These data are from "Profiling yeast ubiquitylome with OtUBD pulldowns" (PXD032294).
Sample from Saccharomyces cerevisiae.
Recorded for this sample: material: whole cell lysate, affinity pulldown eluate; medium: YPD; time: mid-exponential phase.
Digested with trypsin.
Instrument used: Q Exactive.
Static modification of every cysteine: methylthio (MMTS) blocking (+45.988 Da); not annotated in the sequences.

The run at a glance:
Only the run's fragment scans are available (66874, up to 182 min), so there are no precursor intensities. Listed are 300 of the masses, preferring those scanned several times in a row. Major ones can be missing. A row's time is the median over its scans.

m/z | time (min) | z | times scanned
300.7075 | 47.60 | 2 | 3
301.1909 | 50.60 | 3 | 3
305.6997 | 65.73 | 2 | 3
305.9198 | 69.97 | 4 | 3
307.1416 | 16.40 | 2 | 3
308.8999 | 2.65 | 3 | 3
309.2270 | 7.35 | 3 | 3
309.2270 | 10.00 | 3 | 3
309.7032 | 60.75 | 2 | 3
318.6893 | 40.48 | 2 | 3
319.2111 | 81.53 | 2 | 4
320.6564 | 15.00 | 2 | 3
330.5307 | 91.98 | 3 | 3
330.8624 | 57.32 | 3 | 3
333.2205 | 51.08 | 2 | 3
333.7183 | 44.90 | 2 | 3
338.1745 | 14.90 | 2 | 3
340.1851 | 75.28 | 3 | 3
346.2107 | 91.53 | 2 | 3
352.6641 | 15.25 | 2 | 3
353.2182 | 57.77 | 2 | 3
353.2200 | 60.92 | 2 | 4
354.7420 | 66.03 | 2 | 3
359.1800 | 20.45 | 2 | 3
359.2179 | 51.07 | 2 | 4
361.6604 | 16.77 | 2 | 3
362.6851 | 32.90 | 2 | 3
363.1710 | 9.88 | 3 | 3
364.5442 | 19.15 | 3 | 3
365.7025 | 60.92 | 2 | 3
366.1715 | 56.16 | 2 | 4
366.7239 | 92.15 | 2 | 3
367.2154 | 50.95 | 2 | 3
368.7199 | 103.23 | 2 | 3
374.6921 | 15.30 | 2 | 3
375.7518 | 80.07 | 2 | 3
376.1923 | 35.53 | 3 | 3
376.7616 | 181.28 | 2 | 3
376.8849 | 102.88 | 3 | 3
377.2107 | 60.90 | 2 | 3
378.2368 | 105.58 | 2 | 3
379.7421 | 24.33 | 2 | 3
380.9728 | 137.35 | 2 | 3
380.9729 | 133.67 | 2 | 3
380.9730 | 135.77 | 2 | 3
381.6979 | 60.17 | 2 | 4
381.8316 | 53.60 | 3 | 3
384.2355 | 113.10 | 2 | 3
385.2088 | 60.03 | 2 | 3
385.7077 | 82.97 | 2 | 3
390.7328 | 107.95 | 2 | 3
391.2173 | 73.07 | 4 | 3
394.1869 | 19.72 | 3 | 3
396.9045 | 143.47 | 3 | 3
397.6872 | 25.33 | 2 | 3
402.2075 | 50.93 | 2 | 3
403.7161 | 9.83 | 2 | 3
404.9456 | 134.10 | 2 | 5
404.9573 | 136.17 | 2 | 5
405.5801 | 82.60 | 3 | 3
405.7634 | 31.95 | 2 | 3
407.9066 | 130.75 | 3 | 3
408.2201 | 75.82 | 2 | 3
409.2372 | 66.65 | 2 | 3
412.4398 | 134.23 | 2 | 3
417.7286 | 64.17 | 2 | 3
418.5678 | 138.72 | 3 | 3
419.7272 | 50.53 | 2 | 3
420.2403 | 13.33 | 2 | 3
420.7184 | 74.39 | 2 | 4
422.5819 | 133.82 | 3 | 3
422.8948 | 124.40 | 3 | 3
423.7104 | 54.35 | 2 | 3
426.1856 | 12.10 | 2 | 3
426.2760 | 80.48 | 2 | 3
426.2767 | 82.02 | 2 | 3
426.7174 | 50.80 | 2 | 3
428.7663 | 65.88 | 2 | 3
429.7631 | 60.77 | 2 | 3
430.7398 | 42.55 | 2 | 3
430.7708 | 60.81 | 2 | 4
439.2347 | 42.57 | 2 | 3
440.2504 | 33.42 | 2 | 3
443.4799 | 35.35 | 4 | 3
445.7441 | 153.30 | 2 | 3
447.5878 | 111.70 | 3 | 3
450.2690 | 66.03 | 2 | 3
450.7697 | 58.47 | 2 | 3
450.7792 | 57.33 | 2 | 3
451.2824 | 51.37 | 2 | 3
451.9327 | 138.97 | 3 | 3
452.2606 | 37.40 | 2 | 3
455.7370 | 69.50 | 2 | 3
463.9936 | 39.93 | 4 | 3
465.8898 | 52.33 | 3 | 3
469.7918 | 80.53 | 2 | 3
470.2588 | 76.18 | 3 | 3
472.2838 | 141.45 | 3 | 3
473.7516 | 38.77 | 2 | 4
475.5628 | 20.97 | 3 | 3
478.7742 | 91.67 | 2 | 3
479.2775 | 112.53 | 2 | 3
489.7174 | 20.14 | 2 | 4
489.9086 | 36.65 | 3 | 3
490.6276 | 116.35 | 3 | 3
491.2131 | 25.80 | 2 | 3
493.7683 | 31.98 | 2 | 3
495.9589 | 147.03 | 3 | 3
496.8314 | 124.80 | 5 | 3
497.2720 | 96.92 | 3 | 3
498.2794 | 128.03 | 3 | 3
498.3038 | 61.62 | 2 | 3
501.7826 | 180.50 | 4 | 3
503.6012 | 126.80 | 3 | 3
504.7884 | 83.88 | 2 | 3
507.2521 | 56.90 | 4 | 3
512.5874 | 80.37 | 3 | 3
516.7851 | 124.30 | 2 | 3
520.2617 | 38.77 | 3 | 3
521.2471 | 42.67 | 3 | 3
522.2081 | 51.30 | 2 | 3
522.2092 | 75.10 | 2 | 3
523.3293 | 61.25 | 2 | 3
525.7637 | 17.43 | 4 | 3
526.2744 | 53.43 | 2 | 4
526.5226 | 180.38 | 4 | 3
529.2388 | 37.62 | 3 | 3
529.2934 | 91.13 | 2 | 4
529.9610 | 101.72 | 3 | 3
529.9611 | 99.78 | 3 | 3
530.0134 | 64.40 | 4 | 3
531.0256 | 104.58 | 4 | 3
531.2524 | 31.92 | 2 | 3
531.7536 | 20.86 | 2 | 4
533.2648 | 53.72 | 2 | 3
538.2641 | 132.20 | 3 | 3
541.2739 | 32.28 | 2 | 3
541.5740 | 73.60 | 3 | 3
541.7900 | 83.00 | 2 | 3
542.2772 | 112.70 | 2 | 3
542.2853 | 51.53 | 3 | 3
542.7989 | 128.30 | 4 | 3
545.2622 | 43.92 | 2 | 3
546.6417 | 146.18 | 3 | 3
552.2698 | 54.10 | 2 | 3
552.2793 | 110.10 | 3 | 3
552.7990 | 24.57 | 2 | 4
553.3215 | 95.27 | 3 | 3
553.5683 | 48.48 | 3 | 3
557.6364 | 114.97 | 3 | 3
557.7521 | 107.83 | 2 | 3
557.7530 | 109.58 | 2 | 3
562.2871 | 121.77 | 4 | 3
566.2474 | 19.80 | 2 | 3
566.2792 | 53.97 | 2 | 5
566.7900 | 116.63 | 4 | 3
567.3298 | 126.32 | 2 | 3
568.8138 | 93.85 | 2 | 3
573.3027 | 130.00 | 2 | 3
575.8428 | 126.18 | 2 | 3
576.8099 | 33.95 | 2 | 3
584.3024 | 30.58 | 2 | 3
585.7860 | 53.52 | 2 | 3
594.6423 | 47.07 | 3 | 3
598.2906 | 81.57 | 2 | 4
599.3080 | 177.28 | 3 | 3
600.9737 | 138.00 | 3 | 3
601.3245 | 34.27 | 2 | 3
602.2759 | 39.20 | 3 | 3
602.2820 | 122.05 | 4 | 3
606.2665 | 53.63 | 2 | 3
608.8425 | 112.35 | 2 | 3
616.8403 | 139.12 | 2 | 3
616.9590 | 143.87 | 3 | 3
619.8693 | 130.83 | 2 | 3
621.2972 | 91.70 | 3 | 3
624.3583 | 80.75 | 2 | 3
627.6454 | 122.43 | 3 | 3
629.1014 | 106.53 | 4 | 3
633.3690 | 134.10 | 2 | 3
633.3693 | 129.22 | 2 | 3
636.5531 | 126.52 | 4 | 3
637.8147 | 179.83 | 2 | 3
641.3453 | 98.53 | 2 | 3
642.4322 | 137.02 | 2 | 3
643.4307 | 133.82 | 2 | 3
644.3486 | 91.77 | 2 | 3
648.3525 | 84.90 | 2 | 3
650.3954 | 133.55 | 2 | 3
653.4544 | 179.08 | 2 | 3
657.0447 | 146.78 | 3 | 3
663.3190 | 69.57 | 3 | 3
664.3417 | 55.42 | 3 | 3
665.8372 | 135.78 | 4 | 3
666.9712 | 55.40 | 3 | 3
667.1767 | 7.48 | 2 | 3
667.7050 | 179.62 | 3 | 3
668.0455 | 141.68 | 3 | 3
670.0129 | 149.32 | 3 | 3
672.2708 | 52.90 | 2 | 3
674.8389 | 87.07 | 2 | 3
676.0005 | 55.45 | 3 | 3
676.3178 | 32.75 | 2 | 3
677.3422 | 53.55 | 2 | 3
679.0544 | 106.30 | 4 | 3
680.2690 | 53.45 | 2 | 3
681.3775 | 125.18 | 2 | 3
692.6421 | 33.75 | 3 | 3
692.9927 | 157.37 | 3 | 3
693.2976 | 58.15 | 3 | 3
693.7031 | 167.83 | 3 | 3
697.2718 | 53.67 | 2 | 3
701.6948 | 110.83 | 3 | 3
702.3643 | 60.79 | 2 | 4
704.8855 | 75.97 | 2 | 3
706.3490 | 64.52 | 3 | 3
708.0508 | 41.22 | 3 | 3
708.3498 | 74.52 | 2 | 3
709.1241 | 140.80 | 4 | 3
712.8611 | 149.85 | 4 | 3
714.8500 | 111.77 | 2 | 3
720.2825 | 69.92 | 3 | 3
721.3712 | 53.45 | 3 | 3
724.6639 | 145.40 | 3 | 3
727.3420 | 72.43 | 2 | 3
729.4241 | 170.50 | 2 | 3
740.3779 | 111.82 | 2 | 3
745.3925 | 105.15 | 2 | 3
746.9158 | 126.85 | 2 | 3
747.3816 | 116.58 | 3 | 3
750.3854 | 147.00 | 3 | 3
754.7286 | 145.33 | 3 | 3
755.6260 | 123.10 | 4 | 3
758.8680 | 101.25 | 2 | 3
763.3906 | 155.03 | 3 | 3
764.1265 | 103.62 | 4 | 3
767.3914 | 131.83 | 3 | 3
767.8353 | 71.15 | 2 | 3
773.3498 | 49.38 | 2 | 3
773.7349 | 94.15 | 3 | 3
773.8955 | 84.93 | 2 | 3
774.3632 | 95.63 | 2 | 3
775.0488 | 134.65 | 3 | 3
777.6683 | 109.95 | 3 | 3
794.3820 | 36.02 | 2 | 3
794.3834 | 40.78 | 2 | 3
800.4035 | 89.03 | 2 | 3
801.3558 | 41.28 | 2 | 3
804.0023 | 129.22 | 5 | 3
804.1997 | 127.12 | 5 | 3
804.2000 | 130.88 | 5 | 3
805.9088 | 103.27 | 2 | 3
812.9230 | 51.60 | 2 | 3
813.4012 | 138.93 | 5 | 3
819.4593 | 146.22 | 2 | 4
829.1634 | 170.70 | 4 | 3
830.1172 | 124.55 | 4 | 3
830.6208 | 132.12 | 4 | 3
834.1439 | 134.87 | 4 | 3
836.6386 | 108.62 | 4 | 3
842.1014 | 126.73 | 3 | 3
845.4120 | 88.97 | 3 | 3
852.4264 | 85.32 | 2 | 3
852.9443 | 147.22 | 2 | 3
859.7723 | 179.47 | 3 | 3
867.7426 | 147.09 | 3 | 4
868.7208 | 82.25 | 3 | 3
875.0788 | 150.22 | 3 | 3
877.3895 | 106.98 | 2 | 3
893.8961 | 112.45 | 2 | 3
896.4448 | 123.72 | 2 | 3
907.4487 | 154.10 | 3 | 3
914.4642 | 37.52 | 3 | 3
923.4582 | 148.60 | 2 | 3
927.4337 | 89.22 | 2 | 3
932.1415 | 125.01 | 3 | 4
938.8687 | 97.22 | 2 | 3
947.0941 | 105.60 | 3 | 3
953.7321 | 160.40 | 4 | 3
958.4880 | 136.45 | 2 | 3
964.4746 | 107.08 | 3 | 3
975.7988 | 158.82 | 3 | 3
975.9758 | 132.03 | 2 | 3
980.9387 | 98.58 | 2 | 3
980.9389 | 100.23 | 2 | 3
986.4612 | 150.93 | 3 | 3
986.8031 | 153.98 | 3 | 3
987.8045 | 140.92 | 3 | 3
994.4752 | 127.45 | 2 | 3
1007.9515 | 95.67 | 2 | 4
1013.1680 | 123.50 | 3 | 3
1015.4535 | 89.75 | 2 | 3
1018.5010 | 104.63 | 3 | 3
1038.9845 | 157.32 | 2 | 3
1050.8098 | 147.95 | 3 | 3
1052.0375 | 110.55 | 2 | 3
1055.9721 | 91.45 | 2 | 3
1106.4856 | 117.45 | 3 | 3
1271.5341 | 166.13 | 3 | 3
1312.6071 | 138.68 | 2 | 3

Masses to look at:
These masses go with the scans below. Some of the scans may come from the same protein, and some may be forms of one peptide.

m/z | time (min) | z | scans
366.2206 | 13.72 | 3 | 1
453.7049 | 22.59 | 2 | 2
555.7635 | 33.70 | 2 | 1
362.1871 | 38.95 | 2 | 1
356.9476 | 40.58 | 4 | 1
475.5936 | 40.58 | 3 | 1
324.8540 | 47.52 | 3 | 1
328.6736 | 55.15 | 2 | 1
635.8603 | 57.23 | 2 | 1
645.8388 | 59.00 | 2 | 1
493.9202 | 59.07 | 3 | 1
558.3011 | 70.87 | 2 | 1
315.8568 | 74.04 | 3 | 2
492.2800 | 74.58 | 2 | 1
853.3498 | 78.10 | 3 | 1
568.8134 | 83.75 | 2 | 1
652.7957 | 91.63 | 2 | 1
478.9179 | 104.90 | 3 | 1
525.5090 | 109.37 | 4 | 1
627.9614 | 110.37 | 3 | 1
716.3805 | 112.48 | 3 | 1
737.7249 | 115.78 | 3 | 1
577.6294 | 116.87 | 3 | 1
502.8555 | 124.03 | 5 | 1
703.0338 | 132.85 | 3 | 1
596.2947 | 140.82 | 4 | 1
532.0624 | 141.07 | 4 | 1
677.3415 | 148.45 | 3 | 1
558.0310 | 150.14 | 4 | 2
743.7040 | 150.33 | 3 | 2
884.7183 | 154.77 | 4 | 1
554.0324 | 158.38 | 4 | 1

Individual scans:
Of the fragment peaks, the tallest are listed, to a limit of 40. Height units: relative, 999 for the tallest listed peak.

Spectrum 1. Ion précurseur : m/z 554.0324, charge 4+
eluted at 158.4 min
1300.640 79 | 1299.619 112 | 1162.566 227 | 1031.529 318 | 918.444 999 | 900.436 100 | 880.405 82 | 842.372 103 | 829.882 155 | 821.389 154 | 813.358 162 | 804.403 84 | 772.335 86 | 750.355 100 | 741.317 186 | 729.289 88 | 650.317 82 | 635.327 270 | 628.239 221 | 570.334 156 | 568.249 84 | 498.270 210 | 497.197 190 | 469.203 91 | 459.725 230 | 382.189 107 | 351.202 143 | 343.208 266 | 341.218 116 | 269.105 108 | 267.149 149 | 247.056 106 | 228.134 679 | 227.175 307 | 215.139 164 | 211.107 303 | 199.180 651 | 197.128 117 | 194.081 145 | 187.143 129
Top candidate: VQLLTPCLHMLPADHFGFK
Estimated probability: 0.99
Source protein: Lysine--tRNA ligase, cytoplasmic (KRS1, P15180)
Fragment ions:
- int(LT-CO), 187.143
- int(LT-H2O), 197.128
- int(LL-CO), 199.180
- b(2)-NH3, 211.107
- int(LT), 215.139
- int(LL), 227.175
- b(2), 228.134
- int(PC), 247.056
- int(HM), 269.105
- b(3), 341.218
- y(3), 351.202
- int(LHM), 382.189
- y(8)++, 459.725
- int(PCLH), 497.197
- y(4), 498.270
- int(PADHF), 568.249
- int(PCLHM), 628.239
- y(5), 635.327
- y(11)++, 650.317
- int(PCLHML), 741.317
- y(6), 750.355
- y(7), 821.389
- y(14)++, 829.882
- y(15)++, 880.405
- y(8)-H2O, 900.436
- y(8), 918.444
- y(9), 1031.529
- y(10), 1162.566
- y(11), 1299.619

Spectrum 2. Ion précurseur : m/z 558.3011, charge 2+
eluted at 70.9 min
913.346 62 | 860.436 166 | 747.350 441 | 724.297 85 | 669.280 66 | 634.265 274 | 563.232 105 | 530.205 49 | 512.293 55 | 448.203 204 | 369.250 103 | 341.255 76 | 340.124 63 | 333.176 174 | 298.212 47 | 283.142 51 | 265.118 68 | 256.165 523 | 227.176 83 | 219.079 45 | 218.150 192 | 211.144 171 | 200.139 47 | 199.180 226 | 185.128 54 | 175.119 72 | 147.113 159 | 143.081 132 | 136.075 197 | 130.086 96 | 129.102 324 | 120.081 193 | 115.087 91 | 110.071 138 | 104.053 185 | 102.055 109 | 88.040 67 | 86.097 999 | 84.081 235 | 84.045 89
Top candidate: AALILADN[+0.9840]DAK
Estimated probability: 0.99
Source protein: CDP-diacylglycerol--inositol 3-phosphatidyltransferase (PIS1, P06197)
Fragment ions:
- imm(K-NH3), 84.081
- imm(L/I), 86.097
- imm(D), 88.040
- a(2), 115.087
- y(1)-H2O, 129.102
- y(1)-NH3, 130.086
- b(2), 143.081
- y(1), 147.113
- int(AL), 185.128
- int(LI-CO), 199.180
- y(2)-H2O, 200.139
- y(2), 218.150
- int(LI), 227.176
- b(3), 256.165
- int(ALI), 298.212
- y(3), 333.176
- a(4), 341.255
- b(4), 369.250
- y(4), 448.203
- y(5), 563.232
- y(6), 634.265
- y(7), 747.350
- y(8), 860.436

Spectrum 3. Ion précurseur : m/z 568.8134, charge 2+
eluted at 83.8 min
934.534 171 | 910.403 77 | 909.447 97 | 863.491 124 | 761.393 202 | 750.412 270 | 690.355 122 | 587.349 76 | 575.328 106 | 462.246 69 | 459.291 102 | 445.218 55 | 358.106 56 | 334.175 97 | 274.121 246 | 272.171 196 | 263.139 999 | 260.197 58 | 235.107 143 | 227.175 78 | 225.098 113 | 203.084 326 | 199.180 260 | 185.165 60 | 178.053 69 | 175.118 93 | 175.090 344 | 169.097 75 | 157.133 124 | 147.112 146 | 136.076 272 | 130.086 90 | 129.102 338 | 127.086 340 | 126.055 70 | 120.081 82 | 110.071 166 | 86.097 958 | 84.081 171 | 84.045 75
Top candidate: AMALYQGAALK
Estimated probability: 0.90
Source protein: ERAD-associated E3 ubiquitin-protein ligase component HRD3 (HRD3, Q05787)
Fragment ions:
- imm(Q-NH3), 84.045
- imm(K-NH3), 84.081
- imm(L/I), 86.097
- y(1)-H2O, 129.102
- y(1)-NH3, 130.086
- imm(Y), 136.076
- y(1), 147.112
- a(2), 175.090
- b(2), 203.084
- y(2), 260.197
- b(3), 274.121
- y(5), 459.291
- y(6), 587.349
- y(7), 750.412
- y(8), 863.491
- y(9), 934.534

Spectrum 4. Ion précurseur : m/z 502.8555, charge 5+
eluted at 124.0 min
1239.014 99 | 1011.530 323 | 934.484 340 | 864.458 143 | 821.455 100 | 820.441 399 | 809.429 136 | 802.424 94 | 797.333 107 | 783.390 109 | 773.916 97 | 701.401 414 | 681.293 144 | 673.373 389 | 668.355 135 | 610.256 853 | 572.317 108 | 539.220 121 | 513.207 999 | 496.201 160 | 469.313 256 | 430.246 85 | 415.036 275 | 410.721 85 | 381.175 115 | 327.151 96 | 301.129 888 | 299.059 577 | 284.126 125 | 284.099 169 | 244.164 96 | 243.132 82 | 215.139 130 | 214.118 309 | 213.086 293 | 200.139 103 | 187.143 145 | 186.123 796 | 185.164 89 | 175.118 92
Top candidate: YHPDPADPAKELELNFSRPWK
Estimated probability: 0.99
Source protein: Lysine--tRNA ligase, cytoplasmic (KRS1, P15180)
Fragment ions:
- int(AK), 200.139
- int(PD), 213.086
- int(EL-CO), 215.139
- int(EL), 243.132
- b(2), 301.129
- int(PDPA), 381.175
- y(6)++, 410.721
- y(3), 430.246
- int(PDPAD), 496.201
- b(4), 513.207
- y(14)+++, 572.317
- b(5), 610.256
- int(PAKELE), 668.355
- y(5), 673.373
- b(6), 681.293
- y(12)++, 773.916
- y(6)-H2O, 802.424
- y(13)++, 809.429
- y(6), 820.441
- y(7), 934.484

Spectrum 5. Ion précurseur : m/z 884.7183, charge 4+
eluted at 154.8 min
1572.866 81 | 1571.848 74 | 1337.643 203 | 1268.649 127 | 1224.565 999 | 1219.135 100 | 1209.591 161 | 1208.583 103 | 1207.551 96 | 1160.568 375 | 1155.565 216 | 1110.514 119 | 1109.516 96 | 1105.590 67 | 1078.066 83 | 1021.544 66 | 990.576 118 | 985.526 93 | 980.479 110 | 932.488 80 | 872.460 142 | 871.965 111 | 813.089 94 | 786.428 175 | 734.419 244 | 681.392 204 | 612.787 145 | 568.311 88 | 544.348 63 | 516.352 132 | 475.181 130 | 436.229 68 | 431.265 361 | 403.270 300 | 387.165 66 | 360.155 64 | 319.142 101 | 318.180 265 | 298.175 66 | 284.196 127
Top candidate: KNPEVLPFDDIINANIGNPQQLDQKPLTFTR
Estimated probability: 0.90
Source protein: Inactive alanine aminotransferase (ALT2, P52892)
Fragment ions:
- int(PFD), 360.155
- int(PFDD), 475.181
- b(5), 568.311
- b(6), 681.392
- y(6), 734.419
- y(13)++, 786.428
- y(15)++, 871.965
- y(15)++ isotope, 872.460
- y(17)++, 985.526
- y(8), 990.576
- y(19)++, 1078.066
- y(9), 1105.590
- b(10), 1155.565
- b(11), 1268.649
- y(13), 1571.848

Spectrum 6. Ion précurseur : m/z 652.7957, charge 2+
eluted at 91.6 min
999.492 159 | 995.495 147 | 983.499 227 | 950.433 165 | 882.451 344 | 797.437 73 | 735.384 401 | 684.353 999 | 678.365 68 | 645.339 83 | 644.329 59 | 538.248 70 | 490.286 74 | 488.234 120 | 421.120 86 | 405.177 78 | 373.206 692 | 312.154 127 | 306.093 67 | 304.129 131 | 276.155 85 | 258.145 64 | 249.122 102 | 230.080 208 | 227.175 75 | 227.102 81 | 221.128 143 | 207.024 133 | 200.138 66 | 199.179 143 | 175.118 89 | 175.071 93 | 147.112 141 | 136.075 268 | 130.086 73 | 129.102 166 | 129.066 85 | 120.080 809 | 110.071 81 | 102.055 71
Top candidate: CGVDSIPVDPEK
Estimated probability: 0.99
Source protein: Acetyl-CoA hydrolase (ACH1, P32316)
Fragment ions:
- imm(E), 102.055
- y(1)-H2O, 129.102
- y(1)-NH3, 130.086
- y(1), 147.112
- b(2), 207.024
- y(2)-H2O, 258.145
- y(2), 276.155
- b(3), 306.093
- int(PVD), 312.154
- y(3), 373.206
- b(4), 421.120
- y(4), 488.234
- int(PVDPE), 538.248
- y(6), 684.353
- y(7), 797.437
- y(9), 999.492

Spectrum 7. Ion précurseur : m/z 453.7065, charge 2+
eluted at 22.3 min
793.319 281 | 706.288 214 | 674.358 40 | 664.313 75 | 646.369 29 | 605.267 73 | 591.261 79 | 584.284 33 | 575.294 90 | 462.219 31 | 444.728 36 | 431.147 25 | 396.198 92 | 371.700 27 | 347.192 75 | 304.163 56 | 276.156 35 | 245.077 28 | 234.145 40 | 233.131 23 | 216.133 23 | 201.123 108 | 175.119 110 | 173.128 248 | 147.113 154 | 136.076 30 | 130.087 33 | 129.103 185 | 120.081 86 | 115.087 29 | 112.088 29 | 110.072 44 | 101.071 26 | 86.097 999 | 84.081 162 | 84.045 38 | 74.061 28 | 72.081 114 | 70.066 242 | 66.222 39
Top candidate: LSDEDAEK
Estimated probability: 0.99
Source protein: Guanine nucleotide exchange factor SRM1 (SRM1, P21827)
Fragment ions:
- imm(E-H2O), 84.045
- imm(K-NH3), 84.081
- imm(L/I), 86.097
- y(1)-H2O, 129.103
- y(1)-NH3, 130.087
- y(1), 147.113
- a(2), 173.128
- b(2), 201.123
- int(DE), 245.077
- y(2), 276.156
- y(3), 347.192
- y(4), 462.219
- y(5), 591.261
- y(6), 706.288
- y(7), 793.319

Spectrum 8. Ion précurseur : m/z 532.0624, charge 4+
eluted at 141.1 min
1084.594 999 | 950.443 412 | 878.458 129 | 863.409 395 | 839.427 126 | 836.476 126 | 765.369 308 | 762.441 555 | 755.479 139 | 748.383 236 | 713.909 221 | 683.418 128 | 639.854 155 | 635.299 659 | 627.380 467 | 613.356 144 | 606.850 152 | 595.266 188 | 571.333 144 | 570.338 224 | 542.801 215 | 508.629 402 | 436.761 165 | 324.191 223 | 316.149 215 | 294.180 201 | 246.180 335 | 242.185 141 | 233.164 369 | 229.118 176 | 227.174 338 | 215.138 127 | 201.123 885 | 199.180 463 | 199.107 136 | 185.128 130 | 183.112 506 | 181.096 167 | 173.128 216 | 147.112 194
Top candidate: EVLLFPTLKPDVLREEVK
Estimated probability: 0.90
Source protein: Lysine--tRNA ligase, cytoplasmic (KRS1, P15180)
Fragment ions:
- y(1), 147.112
- a(2), 201.123
- b(2), 229.118
- y(2), 246.180
- b(3)-H2O, 324.191
- y(7)++, 436.761
- y(13)+++, 508.629
- y(9)++, 542.801
- y(10)++, 606.850
- y(12)++, 713.909
- y(13)++, 762.441
- y(9), 1084.594

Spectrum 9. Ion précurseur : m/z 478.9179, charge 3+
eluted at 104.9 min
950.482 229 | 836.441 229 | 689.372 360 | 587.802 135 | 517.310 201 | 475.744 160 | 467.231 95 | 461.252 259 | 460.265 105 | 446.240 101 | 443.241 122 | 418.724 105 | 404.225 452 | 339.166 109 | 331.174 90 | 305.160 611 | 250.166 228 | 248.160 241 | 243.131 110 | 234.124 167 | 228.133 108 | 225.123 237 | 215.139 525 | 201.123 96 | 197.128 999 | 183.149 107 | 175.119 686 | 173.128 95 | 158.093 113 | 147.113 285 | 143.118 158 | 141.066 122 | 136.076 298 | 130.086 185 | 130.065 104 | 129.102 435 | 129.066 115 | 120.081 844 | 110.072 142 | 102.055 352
Top candidate: ELELNFSRPW[+15.9949]K
Estimated probability: 0.75
Lower-ranked matches: other, probability 0.25
Source protein: Lysine--tRNA ligase, cytoplasmic (KRS1, P15180), if the peptide is right
Fragment ions:
- a(1), 102.055
- imm(F), 120.081
- y(1)-H2O, 129.102
- y(1)-NH3, 130.086
- y(1), 147.113
- a(2), 215.139
- b(2)-H2O, 225.123
- b(2), 243.131
- y(2)-H2O, 331.174
- y(6)++, 418.724
- y(3), 446.240
- y(7)-NH3++, 467.231
- y(7)++, 475.744
- y(9)-H2O++, 587.802
- y(5), 689.372
- y(6), 836.441
- y(7), 950.482

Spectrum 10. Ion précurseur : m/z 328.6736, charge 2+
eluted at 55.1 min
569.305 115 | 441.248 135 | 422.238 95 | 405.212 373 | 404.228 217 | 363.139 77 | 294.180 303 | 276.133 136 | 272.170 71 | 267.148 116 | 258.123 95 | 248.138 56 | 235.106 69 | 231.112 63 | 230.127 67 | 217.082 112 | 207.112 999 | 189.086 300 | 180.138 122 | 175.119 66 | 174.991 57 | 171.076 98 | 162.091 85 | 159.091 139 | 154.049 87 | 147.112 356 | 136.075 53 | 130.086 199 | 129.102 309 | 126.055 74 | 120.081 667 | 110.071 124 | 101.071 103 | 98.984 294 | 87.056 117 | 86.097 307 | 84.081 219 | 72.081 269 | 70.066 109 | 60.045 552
Top candidate: not identified

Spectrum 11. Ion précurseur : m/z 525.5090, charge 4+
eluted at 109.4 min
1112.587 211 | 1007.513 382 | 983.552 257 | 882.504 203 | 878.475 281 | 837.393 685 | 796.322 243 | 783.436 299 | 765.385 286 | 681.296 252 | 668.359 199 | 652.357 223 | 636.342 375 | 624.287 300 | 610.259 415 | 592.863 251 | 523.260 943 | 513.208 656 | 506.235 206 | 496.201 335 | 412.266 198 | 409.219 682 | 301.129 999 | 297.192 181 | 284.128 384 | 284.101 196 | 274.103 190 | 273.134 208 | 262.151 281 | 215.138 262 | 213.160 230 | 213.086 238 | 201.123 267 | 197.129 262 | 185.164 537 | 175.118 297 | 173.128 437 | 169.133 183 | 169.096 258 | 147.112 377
Compared with scan 4, this peptide measures about 411.23 Da lighter. Recurring here: that scan's b(2), b(4), b(5) and b(6). Shifted by that mass: scan 4's y(7) to 523.260 (y(4) here).
Top candidate: YHPDPADPAKELELNFSR
Estimated probability: 0.99
Source protein: Lysine--tRNA ligase, cytoplasmic (KRS1, P15180)
Fragment ions:
- int(PA), 169.096
- y(1), 175.118
- int(PD), 213.086
- y(2), 262.151
- a(2), 273.134
- int(PAK), 297.192
- b(2), 301.129
- y(3), 409.219
- int(PDPAD), 496.201
- y(4)-NH3, 506.235
- b(4), 513.208
- y(4), 523.260
- b(5), 610.259
- y(5), 636.342
- y(11)++, 652.357
- int(PAKELE), 668.359
- b(6), 681.296
- y(6), 765.385
- b(7), 796.322
- b(15)-NH3++, 837.393
- y(7), 878.475
- y(8), 1007.513

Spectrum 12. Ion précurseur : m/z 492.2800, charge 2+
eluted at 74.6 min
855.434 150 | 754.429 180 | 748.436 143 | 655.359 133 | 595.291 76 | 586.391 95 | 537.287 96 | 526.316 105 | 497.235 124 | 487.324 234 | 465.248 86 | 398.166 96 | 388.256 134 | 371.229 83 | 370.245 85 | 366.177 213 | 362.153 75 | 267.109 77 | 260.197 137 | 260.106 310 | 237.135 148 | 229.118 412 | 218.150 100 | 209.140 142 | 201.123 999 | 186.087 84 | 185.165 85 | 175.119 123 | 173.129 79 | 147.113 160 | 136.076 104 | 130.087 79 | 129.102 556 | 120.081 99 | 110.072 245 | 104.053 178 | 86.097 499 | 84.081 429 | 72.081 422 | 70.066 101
Top candidate: [-17.0265]-QTANVVQLK
Estimated probability: 0.99
Source protein: CDP-diacylglycerol--inositol 3-phosphatidyltransferase (PIS1, P06197)
Fragment ions:
- imm(V), 72.081
- imm(K-NH3), 84.081
- imm(L/I), 86.097
- y(1)-H2O, 129.102
- y(1)-NH3, 130.087
- y(1), 147.113
- y(2), 260.197
- y(3)-H2O, 370.245
- y(3)-NH3, 371.229
- y(3), 388.256
- b(4), 398.166
- y(4), 487.324
- b(5), 497.235
- y(5), 586.391

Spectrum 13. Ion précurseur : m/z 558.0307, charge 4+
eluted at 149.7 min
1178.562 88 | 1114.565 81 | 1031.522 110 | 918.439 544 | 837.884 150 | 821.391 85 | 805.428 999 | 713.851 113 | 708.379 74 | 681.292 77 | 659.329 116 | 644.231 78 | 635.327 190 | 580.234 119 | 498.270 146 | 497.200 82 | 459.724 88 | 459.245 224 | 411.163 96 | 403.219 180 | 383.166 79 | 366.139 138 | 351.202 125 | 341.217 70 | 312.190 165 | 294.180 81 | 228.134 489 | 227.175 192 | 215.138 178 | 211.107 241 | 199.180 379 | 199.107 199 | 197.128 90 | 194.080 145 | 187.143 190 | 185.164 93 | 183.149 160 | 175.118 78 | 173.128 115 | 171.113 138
Compared with scan 1, the neutral mass is about 15.99 Da heavier. Shared peaks include that scan's b(3), y(3), y(4), y(5), y(7), y(8), y(8)++ and y(9). Moved by the same mass, divided by the ion's charge: scan 1's y(10) to 1178.562, y(14)++ to 837.884.
Top candidate: VQLLTPCLHM[+15.9949]LPADHFGFK
Estimated probability: 0.99
Source protein: Lysine--tRNA ligase, cytoplasmic (KRS1, P15180)
Fragment ions:
- b(2)-NH3, 211.107
- b(2), 228.134
- y(2), 294.180
- int(LTP), 312.190
- b(3), 341.217
- y(3), 351.202
- y(8)++, 459.724
- int(PCLH), 497.200
- y(4), 498.270
- y(5), 635.327
- int(PCLHM[+15.9949]), 644.231
- y(7), 821.391
- y(14)++, 837.884
- y(8), 918.439
- y(9), 1031.522
- y(10)-CH4SO, 1114.565
- y(10), 1178.562

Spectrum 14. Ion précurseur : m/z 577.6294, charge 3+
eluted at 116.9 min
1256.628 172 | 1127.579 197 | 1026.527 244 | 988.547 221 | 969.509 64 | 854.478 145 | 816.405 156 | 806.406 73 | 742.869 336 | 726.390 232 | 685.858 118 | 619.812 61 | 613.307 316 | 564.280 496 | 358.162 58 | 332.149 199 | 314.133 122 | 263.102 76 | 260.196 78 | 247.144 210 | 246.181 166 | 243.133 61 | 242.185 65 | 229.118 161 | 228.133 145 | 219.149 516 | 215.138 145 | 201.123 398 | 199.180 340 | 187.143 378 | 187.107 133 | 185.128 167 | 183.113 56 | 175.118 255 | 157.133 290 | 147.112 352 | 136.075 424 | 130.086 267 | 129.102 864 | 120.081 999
Top candidate: VFDIETGDKIYQFR
Estimated probability: 0.99
Source protein: Autophagy-related protein 18 (ATG18, P43601)
Fragment ions:
- imm(F), 120.081
- imm(Y), 136.075
- y(1), 175.118
- int(DI-CO), 201.123
- int(IE-CO), 215.138
- a(2), 219.149
- int(DI), 229.118
- int(KI), 242.185
- int(IE), 243.133
- b(2), 247.144
- int(FD), 263.102
- int(DIE), 358.162
- y(4), 613.307
- y(10)-H2O++, 619.812
- y(5), 726.390
- y(12)++, 742.869
- y(13)++, 816.405
- y(6), 854.478
- y(7), 969.509
- y(8), 1026.527
- y(9), 1127.579
- y(10), 1256.628

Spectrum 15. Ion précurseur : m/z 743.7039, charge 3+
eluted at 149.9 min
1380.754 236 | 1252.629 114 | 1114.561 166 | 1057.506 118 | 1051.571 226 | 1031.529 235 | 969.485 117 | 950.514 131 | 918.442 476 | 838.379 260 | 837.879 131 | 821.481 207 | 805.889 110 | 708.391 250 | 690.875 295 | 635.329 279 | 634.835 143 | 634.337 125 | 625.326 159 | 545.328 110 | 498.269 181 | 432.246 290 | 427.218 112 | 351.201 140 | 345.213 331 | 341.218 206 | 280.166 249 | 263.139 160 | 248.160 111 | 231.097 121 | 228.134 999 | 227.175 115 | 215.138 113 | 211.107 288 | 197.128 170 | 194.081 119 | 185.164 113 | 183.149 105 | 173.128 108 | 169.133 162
The same neutral mass as scan 13, at another charge and at about the same time. The peaks in common include that scan's b(2), b(3), y(3), y(4), y(5), y(8), y(9) and y(14)++.
Top candidate: VQLLTPCLHM[+15.9949]LPADHFGFK
Estimated probability: 0.90
Source protein: Lysine--tRNA ligase, cytoplasmic (KRS1, P15180)
Fragment ions:
- b(2)-NH3, 211.107
- b(2), 228.134
- b(3), 341.218
- y(3), 351.201
- y(4), 498.269
- y(5), 635.329
- y(14)++, 837.879
- y(14)++ isotope, 838.379
- y(8), 918.442
- y(9), 1031.529
- y(10)-CH4SO, 1114.561

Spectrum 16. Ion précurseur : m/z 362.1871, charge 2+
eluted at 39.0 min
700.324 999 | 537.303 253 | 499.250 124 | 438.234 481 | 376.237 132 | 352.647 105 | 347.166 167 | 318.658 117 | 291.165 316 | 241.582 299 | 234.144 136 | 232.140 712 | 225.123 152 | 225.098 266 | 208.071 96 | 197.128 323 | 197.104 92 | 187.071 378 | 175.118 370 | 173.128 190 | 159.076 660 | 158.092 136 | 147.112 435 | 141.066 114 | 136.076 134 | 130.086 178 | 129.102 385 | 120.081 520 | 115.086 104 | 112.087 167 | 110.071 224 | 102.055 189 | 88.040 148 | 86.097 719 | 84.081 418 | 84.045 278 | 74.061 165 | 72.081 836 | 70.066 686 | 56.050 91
Top candidate: DAVFGSK
Estimated probability: 0.99
Source protein: DnaJ homolog 1, mitochondrial (MDJ1, P35191)
Fragment ions:
- imm(V), 72.081
- imm(K-NH3), 84.081
- a(1), 88.040
- imm(F), 120.081
- y(1)-H2O, 129.102
- y(1)-NH3, 130.086
- y(1), 147.112
- a(2), 159.076
- b(2), 187.071
- y(2), 234.144
- y(3), 291.165
- y(4), 438.234
- y(5), 537.303

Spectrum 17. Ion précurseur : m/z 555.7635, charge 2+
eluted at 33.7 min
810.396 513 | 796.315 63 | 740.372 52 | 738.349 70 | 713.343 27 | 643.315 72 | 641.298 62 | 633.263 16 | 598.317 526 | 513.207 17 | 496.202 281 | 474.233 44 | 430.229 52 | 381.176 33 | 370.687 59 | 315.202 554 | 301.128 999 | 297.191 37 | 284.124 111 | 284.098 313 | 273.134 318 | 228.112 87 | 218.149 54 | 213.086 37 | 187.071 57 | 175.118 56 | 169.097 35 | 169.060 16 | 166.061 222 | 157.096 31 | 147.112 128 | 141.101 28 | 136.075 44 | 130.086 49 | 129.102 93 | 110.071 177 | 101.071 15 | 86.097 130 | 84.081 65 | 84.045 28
Top candidate: YHPDPADPAK
Estimated probability: 0.99
Source protein: Lysine--tRNA ligase, cytoplasmic (KRS1, P15180)
Fragment ions:
- imm(K-NH3), 84.081
- imm(H), 110.071
- y(1)-H2O, 129.102
- y(1)-NH3, 130.086
- imm(Y), 136.075
- int(PA-CO), 141.101
- y(1), 147.112
- int(PA), 169.097
- int(AD), 187.071
- int(PD), 213.086
- y(2), 218.149
- a(2), 273.134
- int(DPA), 284.124
- y(3)-H2O, 297.191
- b(2), 301.128
- y(3), 315.202
- int(PDPA), 381.176
- y(4), 430.229
- y(9)++, 474.233
- int(PDPAD), 496.202
- b(4), 513.207
- y(6), 598.317
- y(7), 713.343
- y(8), 810.396

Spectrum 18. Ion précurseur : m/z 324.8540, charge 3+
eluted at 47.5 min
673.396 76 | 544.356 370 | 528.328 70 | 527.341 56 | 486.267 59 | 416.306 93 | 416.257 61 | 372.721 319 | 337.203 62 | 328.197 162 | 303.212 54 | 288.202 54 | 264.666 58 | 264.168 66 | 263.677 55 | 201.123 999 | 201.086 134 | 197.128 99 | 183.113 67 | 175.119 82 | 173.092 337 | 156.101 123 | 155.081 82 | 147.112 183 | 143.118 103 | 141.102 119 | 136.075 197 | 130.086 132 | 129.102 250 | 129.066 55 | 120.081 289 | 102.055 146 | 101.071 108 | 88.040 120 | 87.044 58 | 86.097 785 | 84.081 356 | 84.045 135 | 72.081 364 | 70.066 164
Top candidate: DIAEQLRK
Estimated probability: 0.99
Source protein: ERAD-associated E3 ubiquitin-protein ligase component HRD3 (HRD3, Q05787)
Fragment ions:
- imm(E-H2O), 84.045
- imm(K-NH3), 84.081
- imm(L/I), 86.097
- a(1), 88.040
- imm(Q), 101.071
- imm(E), 102.055
- y(1)-H2O, 129.102
- y(1)-NH3, 130.086
- y(1), 147.112
- int(AE-CO), 173.092
- int(AE), 201.086
- a(2), 201.123
- y(4)-NH3++, 264.168
- y(2), 303.212
- y(5)-H2O++, 328.197
- y(5)++, 337.203
- y(6)++, 372.721
- y(4), 544.356
- y(5), 673.396

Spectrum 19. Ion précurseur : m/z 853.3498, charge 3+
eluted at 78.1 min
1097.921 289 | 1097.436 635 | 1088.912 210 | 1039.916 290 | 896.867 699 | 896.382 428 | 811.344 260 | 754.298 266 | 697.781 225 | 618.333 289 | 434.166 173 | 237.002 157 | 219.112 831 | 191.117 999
Top candidate: unknown

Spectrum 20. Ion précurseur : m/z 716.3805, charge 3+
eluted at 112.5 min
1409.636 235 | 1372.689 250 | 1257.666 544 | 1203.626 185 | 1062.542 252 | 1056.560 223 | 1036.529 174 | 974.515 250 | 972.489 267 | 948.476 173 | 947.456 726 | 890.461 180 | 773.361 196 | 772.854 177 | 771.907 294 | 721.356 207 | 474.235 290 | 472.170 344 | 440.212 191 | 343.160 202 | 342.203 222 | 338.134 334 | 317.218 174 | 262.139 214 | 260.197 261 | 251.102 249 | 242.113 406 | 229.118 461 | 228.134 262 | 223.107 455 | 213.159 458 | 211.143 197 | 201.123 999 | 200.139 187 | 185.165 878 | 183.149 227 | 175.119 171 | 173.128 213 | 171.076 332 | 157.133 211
Top candidate: IVEAAYKDPSVDNSLLDGIK
Estimated probability: 0.90
Source protein: Mitochondrial metalloendopeptidase OMA1 (OMA1, P36163)
Fragment ions:
- a(2), 185.165
- b(2), 213.159
- y(2), 260.197
- y(3), 317.218
- b(3), 342.203
- b(8), 890.461
- y(9), 974.515
- y(10)-NH3, 1056.560
- y(12), 1257.666
- y(13), 1372.689

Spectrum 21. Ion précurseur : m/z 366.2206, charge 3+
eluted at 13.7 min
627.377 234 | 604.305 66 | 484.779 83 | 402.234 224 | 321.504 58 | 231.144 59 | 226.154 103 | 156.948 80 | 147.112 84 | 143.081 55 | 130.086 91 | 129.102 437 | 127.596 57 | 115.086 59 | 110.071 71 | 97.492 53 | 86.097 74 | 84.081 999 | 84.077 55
Top candidate: KAAAQPKPASK
Estimated probability: 0.90
Source protein: Lysine--tRNA ligase, cytoplasmic (KRS1, P15180)
Fragment ions:
- imm(K-NH3), 84.081
- y(1)-H2O, 129.102
- y(1)-NH3, 130.086
- y(1), 147.112
- y(4), 402.234
- y(10)++, 484.779
- y(6), 627.377

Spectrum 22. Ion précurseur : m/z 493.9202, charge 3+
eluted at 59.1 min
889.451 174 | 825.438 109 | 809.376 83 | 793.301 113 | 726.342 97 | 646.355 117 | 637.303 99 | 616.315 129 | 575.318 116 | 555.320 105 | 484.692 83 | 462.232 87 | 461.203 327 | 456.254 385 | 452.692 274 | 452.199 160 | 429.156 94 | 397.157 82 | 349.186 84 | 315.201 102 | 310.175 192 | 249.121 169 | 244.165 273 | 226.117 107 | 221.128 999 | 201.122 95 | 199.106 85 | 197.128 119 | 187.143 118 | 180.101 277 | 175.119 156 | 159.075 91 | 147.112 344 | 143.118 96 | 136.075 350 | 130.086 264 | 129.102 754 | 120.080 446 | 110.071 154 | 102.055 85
Top candidate: TFVDKNEAIM[+15.9949]APK
Estimated probability: 0.99
Source protein: ERAD-associated E3 ubiquitin-protein ligase component HRD3 (HRD3, Q05787)
Fragment ions:
- imm(E), 102.055
- imm(F), 120.080
- y(1)-H2O, 129.102
- y(1)-NH3, 130.086
- y(1), 147.112
- a(2), 221.128
- y(2), 244.165
- b(2), 249.121
- y(3), 315.201
- int(EAIM[+15.9949]), 461.203
- y(4), 462.232
- y(5), 575.318
- y(11)++, 616.315
- y(6), 646.355
- y(8)-CH4SO, 825.438
- y(8), 889.451

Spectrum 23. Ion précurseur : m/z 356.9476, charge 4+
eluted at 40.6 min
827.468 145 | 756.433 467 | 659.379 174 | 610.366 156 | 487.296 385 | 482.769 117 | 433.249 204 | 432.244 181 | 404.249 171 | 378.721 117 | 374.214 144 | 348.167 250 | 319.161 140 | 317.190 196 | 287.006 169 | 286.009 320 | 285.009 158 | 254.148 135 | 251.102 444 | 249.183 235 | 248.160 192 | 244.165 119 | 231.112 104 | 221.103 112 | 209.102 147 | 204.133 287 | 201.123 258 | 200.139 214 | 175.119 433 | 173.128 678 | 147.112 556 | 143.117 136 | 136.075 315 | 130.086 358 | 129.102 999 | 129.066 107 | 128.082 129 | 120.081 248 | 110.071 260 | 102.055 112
Top candidate: LSIM[+15.9949]HAPSARPTK
Estimated probability: 0.99
Source protein: Acetyl-CoA hydrolase (ACH1, P32316)
Fragment ions:
- imm(H), 110.071
- y(1)-H2O, 129.102
- y(1)-NH3, 130.086
- y(1), 147.112
- a(2), 173.128
- b(2), 201.123
- y(2), 248.160
- y(7)++, 378.721
- y(9)++, 482.769
- y(6), 659.379
- y(7), 756.433
- y(8), 827.468

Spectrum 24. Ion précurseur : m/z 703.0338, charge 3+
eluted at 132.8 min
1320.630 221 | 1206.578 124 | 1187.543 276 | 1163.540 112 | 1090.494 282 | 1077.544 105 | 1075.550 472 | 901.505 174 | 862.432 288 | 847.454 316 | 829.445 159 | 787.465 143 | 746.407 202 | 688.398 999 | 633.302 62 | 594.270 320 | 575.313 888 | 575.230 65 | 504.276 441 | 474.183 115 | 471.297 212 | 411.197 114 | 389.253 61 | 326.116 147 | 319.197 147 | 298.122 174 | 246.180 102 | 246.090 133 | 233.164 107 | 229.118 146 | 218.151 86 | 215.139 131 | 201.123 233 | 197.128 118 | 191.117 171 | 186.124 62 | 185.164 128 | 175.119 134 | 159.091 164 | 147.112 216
Top candidate: KFIEVETPMMNVIAGGATAK
Estimated probability: 0.99
Source protein: Lysine--tRNA ligase, cytoplasmic (KRS1, P15180)
Fragment ions:
- y(1), 147.112
- b(3)-H2O++, 186.124
- y(2)-NH3, 201.123
- y(2), 218.151
- int(EV), 229.118
- int(MN), 246.090
- y(3), 319.197
- b(3), 389.253
- int(PMMN), 474.183
- y(6), 504.276
- y(7), 575.313
- y(8), 688.398
- b(6), 746.407
- y(9), 787.465
- b(7)-H2O, 829.445
- b(7), 847.454
- y(10), 901.505
- b(9), 1075.550
- b(10), 1206.578
- b(11), 1320.630

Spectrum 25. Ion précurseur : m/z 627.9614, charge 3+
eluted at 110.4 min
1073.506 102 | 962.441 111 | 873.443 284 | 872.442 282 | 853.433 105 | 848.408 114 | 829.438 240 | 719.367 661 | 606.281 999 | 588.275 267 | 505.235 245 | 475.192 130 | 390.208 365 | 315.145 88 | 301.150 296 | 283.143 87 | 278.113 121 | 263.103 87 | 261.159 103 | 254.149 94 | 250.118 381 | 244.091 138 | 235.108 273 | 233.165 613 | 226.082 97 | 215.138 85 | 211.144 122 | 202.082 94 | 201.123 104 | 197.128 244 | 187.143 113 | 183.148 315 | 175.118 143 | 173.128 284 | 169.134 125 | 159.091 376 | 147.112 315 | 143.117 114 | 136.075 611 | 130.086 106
Top candidate: NYQSIWQNEITDSQR
Estimated probability: 0.99
Source protein: ERAD-associated E3 ubiquitin-protein ligase component HRD3 (HRD3, Q05787)
Fragment ions:
- imm(Y), 136.075
- imm(W), 159.091
- int(SI-CO), 173.128
- y(1), 175.118
- int(IT-CO), 187.143
- int(IT-H2O), 197.128
- int(SI), 201.123
- int(IT), 215.138
- int(NE-H2O), 226.082
- int(NE), 244.091
- a(2), 250.118
- b(2), 278.113
- int(WQ), 315.145
- y(3), 390.208
- b(4)-H2O, 475.192
- y(4), 505.235
- b(5)-H2O, 588.275
- b(5), 606.281
- y(6), 719.367
- y(7), 848.408

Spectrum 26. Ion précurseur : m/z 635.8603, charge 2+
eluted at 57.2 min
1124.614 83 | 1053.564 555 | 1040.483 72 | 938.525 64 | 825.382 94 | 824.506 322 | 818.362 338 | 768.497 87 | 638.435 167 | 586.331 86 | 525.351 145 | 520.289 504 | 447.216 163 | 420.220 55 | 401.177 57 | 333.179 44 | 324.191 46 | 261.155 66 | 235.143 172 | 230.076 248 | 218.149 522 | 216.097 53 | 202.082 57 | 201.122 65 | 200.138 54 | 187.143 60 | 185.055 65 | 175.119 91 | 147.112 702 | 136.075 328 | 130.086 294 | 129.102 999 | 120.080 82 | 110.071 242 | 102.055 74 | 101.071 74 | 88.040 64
Compared with scan 2, the neutral mass is about 155.12 Da heavier. The peaks in common include scan 2's y(1), y(2) and y(3).
Top candidate: RAALILADNDAK
Estimated probability: 0.99
Source protein: CDP-diacylglycerol--inositol 3-phosphatidyltransferase (PIS1, P06197)
Fragment ions:
- imm(D), 88.040
- y(1)-H2O, 129.102
- y(1)-NH3, 130.086
- y(1), 147.112
- y(2)-H2O, 200.138
- y(2)-NH3, 201.122
- int(DN-CO), 202.082
- y(2), 218.149
- int(DN), 230.076
- y(3), 333.179
- y(4), 447.216
- b(5), 525.351
- b(6), 638.435
- b(8), 824.506
- b(9), 938.525
- b(10), 1053.564
- b(11), 1124.614

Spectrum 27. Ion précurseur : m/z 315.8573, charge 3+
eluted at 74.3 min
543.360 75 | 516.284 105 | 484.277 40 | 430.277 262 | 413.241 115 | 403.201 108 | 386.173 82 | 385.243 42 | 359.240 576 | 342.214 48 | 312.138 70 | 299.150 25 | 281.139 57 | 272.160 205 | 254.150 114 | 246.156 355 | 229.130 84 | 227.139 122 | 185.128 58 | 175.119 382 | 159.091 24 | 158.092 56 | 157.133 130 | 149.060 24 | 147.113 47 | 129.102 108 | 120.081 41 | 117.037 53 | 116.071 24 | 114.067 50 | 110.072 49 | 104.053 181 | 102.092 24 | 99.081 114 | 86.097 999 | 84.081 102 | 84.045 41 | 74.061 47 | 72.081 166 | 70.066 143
Top candidate: [+42.0106]-M[+15.9949]VVKAIAR
Estimated probability: 0.90
Source protein: Large ribosomal subunit protein mL43 (MRPL51, Q06090)
Fragment ions:
- imm(V), 72.081
- imm(K-NH3), 84.081
- imm(L/I), 86.097
- imm(M), 104.053
- int(AI-CO), 157.133
- y(1)-NH3, 158.092
- y(1), 175.119
- int(AI), 185.128
- y(2)-NH3, 229.130
- y(2), 246.156
- y(3)-NH3, 342.214
- y(3), 359.240
- y(4), 430.277
- b(4), 516.284

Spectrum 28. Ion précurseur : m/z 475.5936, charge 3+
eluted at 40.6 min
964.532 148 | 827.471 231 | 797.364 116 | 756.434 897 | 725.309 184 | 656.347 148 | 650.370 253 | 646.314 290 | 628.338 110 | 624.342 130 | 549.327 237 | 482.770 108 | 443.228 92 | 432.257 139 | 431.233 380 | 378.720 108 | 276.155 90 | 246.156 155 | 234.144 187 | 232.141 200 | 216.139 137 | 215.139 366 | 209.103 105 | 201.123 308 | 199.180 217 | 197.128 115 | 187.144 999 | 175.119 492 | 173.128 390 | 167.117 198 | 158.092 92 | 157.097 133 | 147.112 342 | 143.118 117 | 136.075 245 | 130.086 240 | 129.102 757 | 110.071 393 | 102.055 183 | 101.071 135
The same neutral mass as scan 23, at another charge and at about the same time. Recurring here: scan 23's b(2), y(1), y(7), y(7)++, y(8) and y(9)++.
Top candidate: LSIM[+15.9949]HAPSARPTK
Estimated probability: 0.99
Source protein: Acetyl-CoA hydrolase (ACH1, P32316)
Fragment ions:
- imm(H), 110.071
- y(1)-H2O, 129.102
- y(1)-NH3, 130.086
- y(1), 147.112
- a(2), 173.128
- b(2), 201.123
- y(7)++, 378.720
- b(4)-H2O, 443.228
- y(9)++, 482.770
- y(12)-CH4SO++, 624.342
- y(12)++, 656.347
- y(7), 756.434
- y(8), 827.471
- y(9), 964.532

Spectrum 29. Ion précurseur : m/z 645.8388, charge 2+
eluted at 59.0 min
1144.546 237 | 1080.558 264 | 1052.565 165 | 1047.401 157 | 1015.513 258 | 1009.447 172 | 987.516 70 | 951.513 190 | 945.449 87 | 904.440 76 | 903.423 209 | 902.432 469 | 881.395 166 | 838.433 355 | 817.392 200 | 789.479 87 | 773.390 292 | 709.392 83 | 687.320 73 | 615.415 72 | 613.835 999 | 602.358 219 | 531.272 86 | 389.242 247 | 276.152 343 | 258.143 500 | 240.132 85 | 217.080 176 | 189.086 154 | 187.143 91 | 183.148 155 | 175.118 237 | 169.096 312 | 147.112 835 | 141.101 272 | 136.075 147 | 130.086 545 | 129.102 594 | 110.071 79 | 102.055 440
Top candidate: RINM[+15.9949]IEELEK
Estimated probability: 0.99
Source protein: Lysine--tRNA ligase, cytoplasmic (KRS1, P15180)
Fragment ions:
- imm(E), 102.055
- y(1)-H2O, 129.102
- y(1)-NH3, 130.086
- y(1), 147.112
- y(2)-H2O, 258.143
- y(2), 276.152
- y(3), 389.242
- b(4), 531.272
- parent-CH4SO++, 613.835
- b(6)-CH4SO, 709.392
- b(6), 773.390
- b(7)-CH4SO, 838.433
- b(7), 902.432
- b(8)-CH4SO, 951.513
- a(8), 987.516
- b(8), 1015.513
- b(9)-CH4SO, 1080.558
- b(9), 1144.546

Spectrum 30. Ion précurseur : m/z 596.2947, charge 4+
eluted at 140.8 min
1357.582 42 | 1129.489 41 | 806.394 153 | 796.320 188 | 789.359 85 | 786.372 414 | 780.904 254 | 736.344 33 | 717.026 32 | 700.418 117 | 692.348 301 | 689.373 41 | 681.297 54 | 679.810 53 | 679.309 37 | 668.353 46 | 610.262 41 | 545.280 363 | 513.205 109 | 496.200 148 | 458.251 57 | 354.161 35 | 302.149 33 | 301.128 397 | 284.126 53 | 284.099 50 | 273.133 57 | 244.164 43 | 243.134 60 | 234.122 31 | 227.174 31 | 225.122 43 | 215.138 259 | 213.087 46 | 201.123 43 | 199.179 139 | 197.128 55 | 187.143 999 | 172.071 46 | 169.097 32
Relative to scan 4, the neutral mass is about 128.09 Da lighter. Shared peaks include scan 4's b(2), b(4), b(5) and b(6). Moved by the same mass: scan 4's y(3) to 302.149 (y(2) here), y(5) to 545.280 (y(4) here), y(6) to 692.348 (y(5) here), y(7) to 806.394 (y(6) here).
Top candidate: YHPDPADPAKELELNFSRPW
Estimated probability: 0.99
Source protein: Lysine--tRNA ligase, cytoplasmic (KRS1, P15180)
Fragment ions:
- a(2), 273.133
- b(2), 301.128
- y(2), 302.149
- y(3), 458.251
- int(PDPAD), 496.200
- b(4), 513.205
- y(4), 545.280
- b(5), 610.262
- b(6), 681.297
- y(5), 692.348
- y(6)-NH3, 789.359
- b(7), 796.320
- y(6), 806.394

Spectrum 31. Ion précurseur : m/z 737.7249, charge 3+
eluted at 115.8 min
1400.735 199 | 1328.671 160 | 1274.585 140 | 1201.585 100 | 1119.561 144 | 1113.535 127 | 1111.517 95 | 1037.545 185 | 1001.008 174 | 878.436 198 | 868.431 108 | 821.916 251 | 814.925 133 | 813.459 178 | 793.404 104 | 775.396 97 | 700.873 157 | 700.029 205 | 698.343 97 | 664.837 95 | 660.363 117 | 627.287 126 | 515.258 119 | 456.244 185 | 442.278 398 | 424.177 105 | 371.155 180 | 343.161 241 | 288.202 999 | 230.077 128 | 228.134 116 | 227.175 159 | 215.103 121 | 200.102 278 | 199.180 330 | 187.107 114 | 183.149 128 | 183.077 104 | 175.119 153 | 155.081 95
Top candidate: LLNDIGGSIGAYSHSQGVPGIR
Estimated probability: 0.90
Source protein: Inactive alanine aminotransferase (ALT2, P52892)
Fragment ions:
- int(PG), 155.081
- y(1), 175.119
- a(2), 199.180
- b(2), 227.175
- int(LN), 228.134
- int(ND), 230.077
- y(2), 288.202
- int(LND), 343.161
- y(4), 442.278
- b(4), 456.244
- y(13)++, 664.837
- y(21)+++, 700.029
- y(16)++, 793.404
- y(8), 813.459
- y(17)++, 821.916
- y(10), 1037.545
- y(13), 1328.671

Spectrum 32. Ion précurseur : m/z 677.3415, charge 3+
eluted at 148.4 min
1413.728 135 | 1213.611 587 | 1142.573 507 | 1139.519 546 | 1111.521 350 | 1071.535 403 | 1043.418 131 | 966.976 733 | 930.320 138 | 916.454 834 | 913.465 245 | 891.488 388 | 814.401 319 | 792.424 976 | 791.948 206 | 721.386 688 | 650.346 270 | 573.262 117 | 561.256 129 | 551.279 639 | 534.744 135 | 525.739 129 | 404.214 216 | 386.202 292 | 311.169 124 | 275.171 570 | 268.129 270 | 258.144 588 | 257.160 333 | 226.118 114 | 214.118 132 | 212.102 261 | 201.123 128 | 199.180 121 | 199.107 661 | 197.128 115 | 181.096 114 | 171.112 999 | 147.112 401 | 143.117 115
Top candidate: none found

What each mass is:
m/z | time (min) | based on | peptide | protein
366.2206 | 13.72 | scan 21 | KAAAQPKPASK | KRS1
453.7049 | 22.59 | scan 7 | LSDEDAEK | SRM1
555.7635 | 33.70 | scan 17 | YHPDPADPAK | KRS1
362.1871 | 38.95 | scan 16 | DAVFGSK | MDJ1
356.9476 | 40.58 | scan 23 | LSIM[+15.9949]HAPSARPTK | ACH1
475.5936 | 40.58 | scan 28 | LSIM[+15.9949]HAPSARPTK | ACH1
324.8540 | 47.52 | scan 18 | DIAEQLRK | HRD3
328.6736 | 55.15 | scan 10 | unassigned | -
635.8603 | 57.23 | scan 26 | RAALILADNDAK | PIS1
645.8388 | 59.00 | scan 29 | RINM[+15.9949]IEELEK | KRS1
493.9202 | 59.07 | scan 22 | TFVDKNEAIM[+15.9949]APK | HRD3
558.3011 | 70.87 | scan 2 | AALILADN[+0.9840]DAK | PIS1
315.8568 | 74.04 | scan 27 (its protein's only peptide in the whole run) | [+42.0106]-M[+15.9949]VVKAIAR | MRPL51 (rests on one peptide)
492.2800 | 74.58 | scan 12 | [-17.0265]-QTANVVQLK | PIS1
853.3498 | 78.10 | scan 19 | unassigned | -
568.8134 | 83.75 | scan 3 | AMALYQGAALK | HRD3
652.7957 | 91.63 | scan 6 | CGVDSIPVDPEK | ACH1
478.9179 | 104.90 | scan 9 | ELELNFSRPW[+15.9949]K (uncertain) | KRS1, if the peptide is right
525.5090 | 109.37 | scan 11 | YHPDPADPAKELELNFSR | KRS1
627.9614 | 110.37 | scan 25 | NYQSIWQNEITDSQR | HRD3
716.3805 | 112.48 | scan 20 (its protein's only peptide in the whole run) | IVEAAYKDPSVDNSLLDGIK | OMA1 (rests on one peptide)
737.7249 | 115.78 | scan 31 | LLNDIGGSIGAYSHSQGVPGIR | ALT2
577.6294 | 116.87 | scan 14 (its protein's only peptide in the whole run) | VFDIETGDKIYQFR | ATG18 (rests on one peptide)
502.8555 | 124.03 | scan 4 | YHPDPADPAKELELNFSRPWK | KRS1
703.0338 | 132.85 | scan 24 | KFIEVETPMMNVIAGGATAK | KRS1
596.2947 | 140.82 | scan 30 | YHPDPADPAKELELNFSRPW | KRS1
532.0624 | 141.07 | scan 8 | EVLLFPTLKPDVLREEVK | KRS1
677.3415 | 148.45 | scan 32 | unassigned | -
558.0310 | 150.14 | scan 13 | VQLLTPCLHM[+15.9949]LPADHFGFK | KRS1
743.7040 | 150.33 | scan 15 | VQLLTPCLHM[+15.9949]LPADHFGFK | KRS1
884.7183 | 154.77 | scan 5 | KNPEVLPFDDIINANIGNPQQLDQKPLTFTR | ALT2
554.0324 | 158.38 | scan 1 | VQLLTPCLHMLPADHFGFK | KRS1

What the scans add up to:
- Scans 1, 4, 8, 11, 13, 15, 17, 21, 24, 29 and 30: 9 peptides of Lysine--tRNA ligase, cytoplasmic (KRS1, P15180). These scans cover residues 49-59, 206-224, 265-284, 376-406 and 569-586 of its 591 residues. Scan 9 may belong here too.
- Scans 2, 12 and 26: 3 peptides of CDP-diacylglycerol--inositol 3-phosphatidyltransferase (PIS1, P06197). These scans cover residues 191-211 of its 220 residues.
- Scans 3, 18, 22 and 25: 4 peptides of ERAD-associated E3 ubiquitin-protein ligase component HRD3 (HRD3, Q05787). These scans cover residues 73-87, 216-223, 511-523 and 615-625 of its 833 residues.
- Scans 5 and 31: 2 peptides of Inactive alanine aminotransferase (ALT2, P52892). These scans cover residues 59-89 and 125-146 of its 507 residues.
- Scans 6, 23 and 28: 2 peptides of Acetyl-CoA hydrolase (ACH1, P32316). These scans cover residues 213-224 and 406-418 of its 526 residues.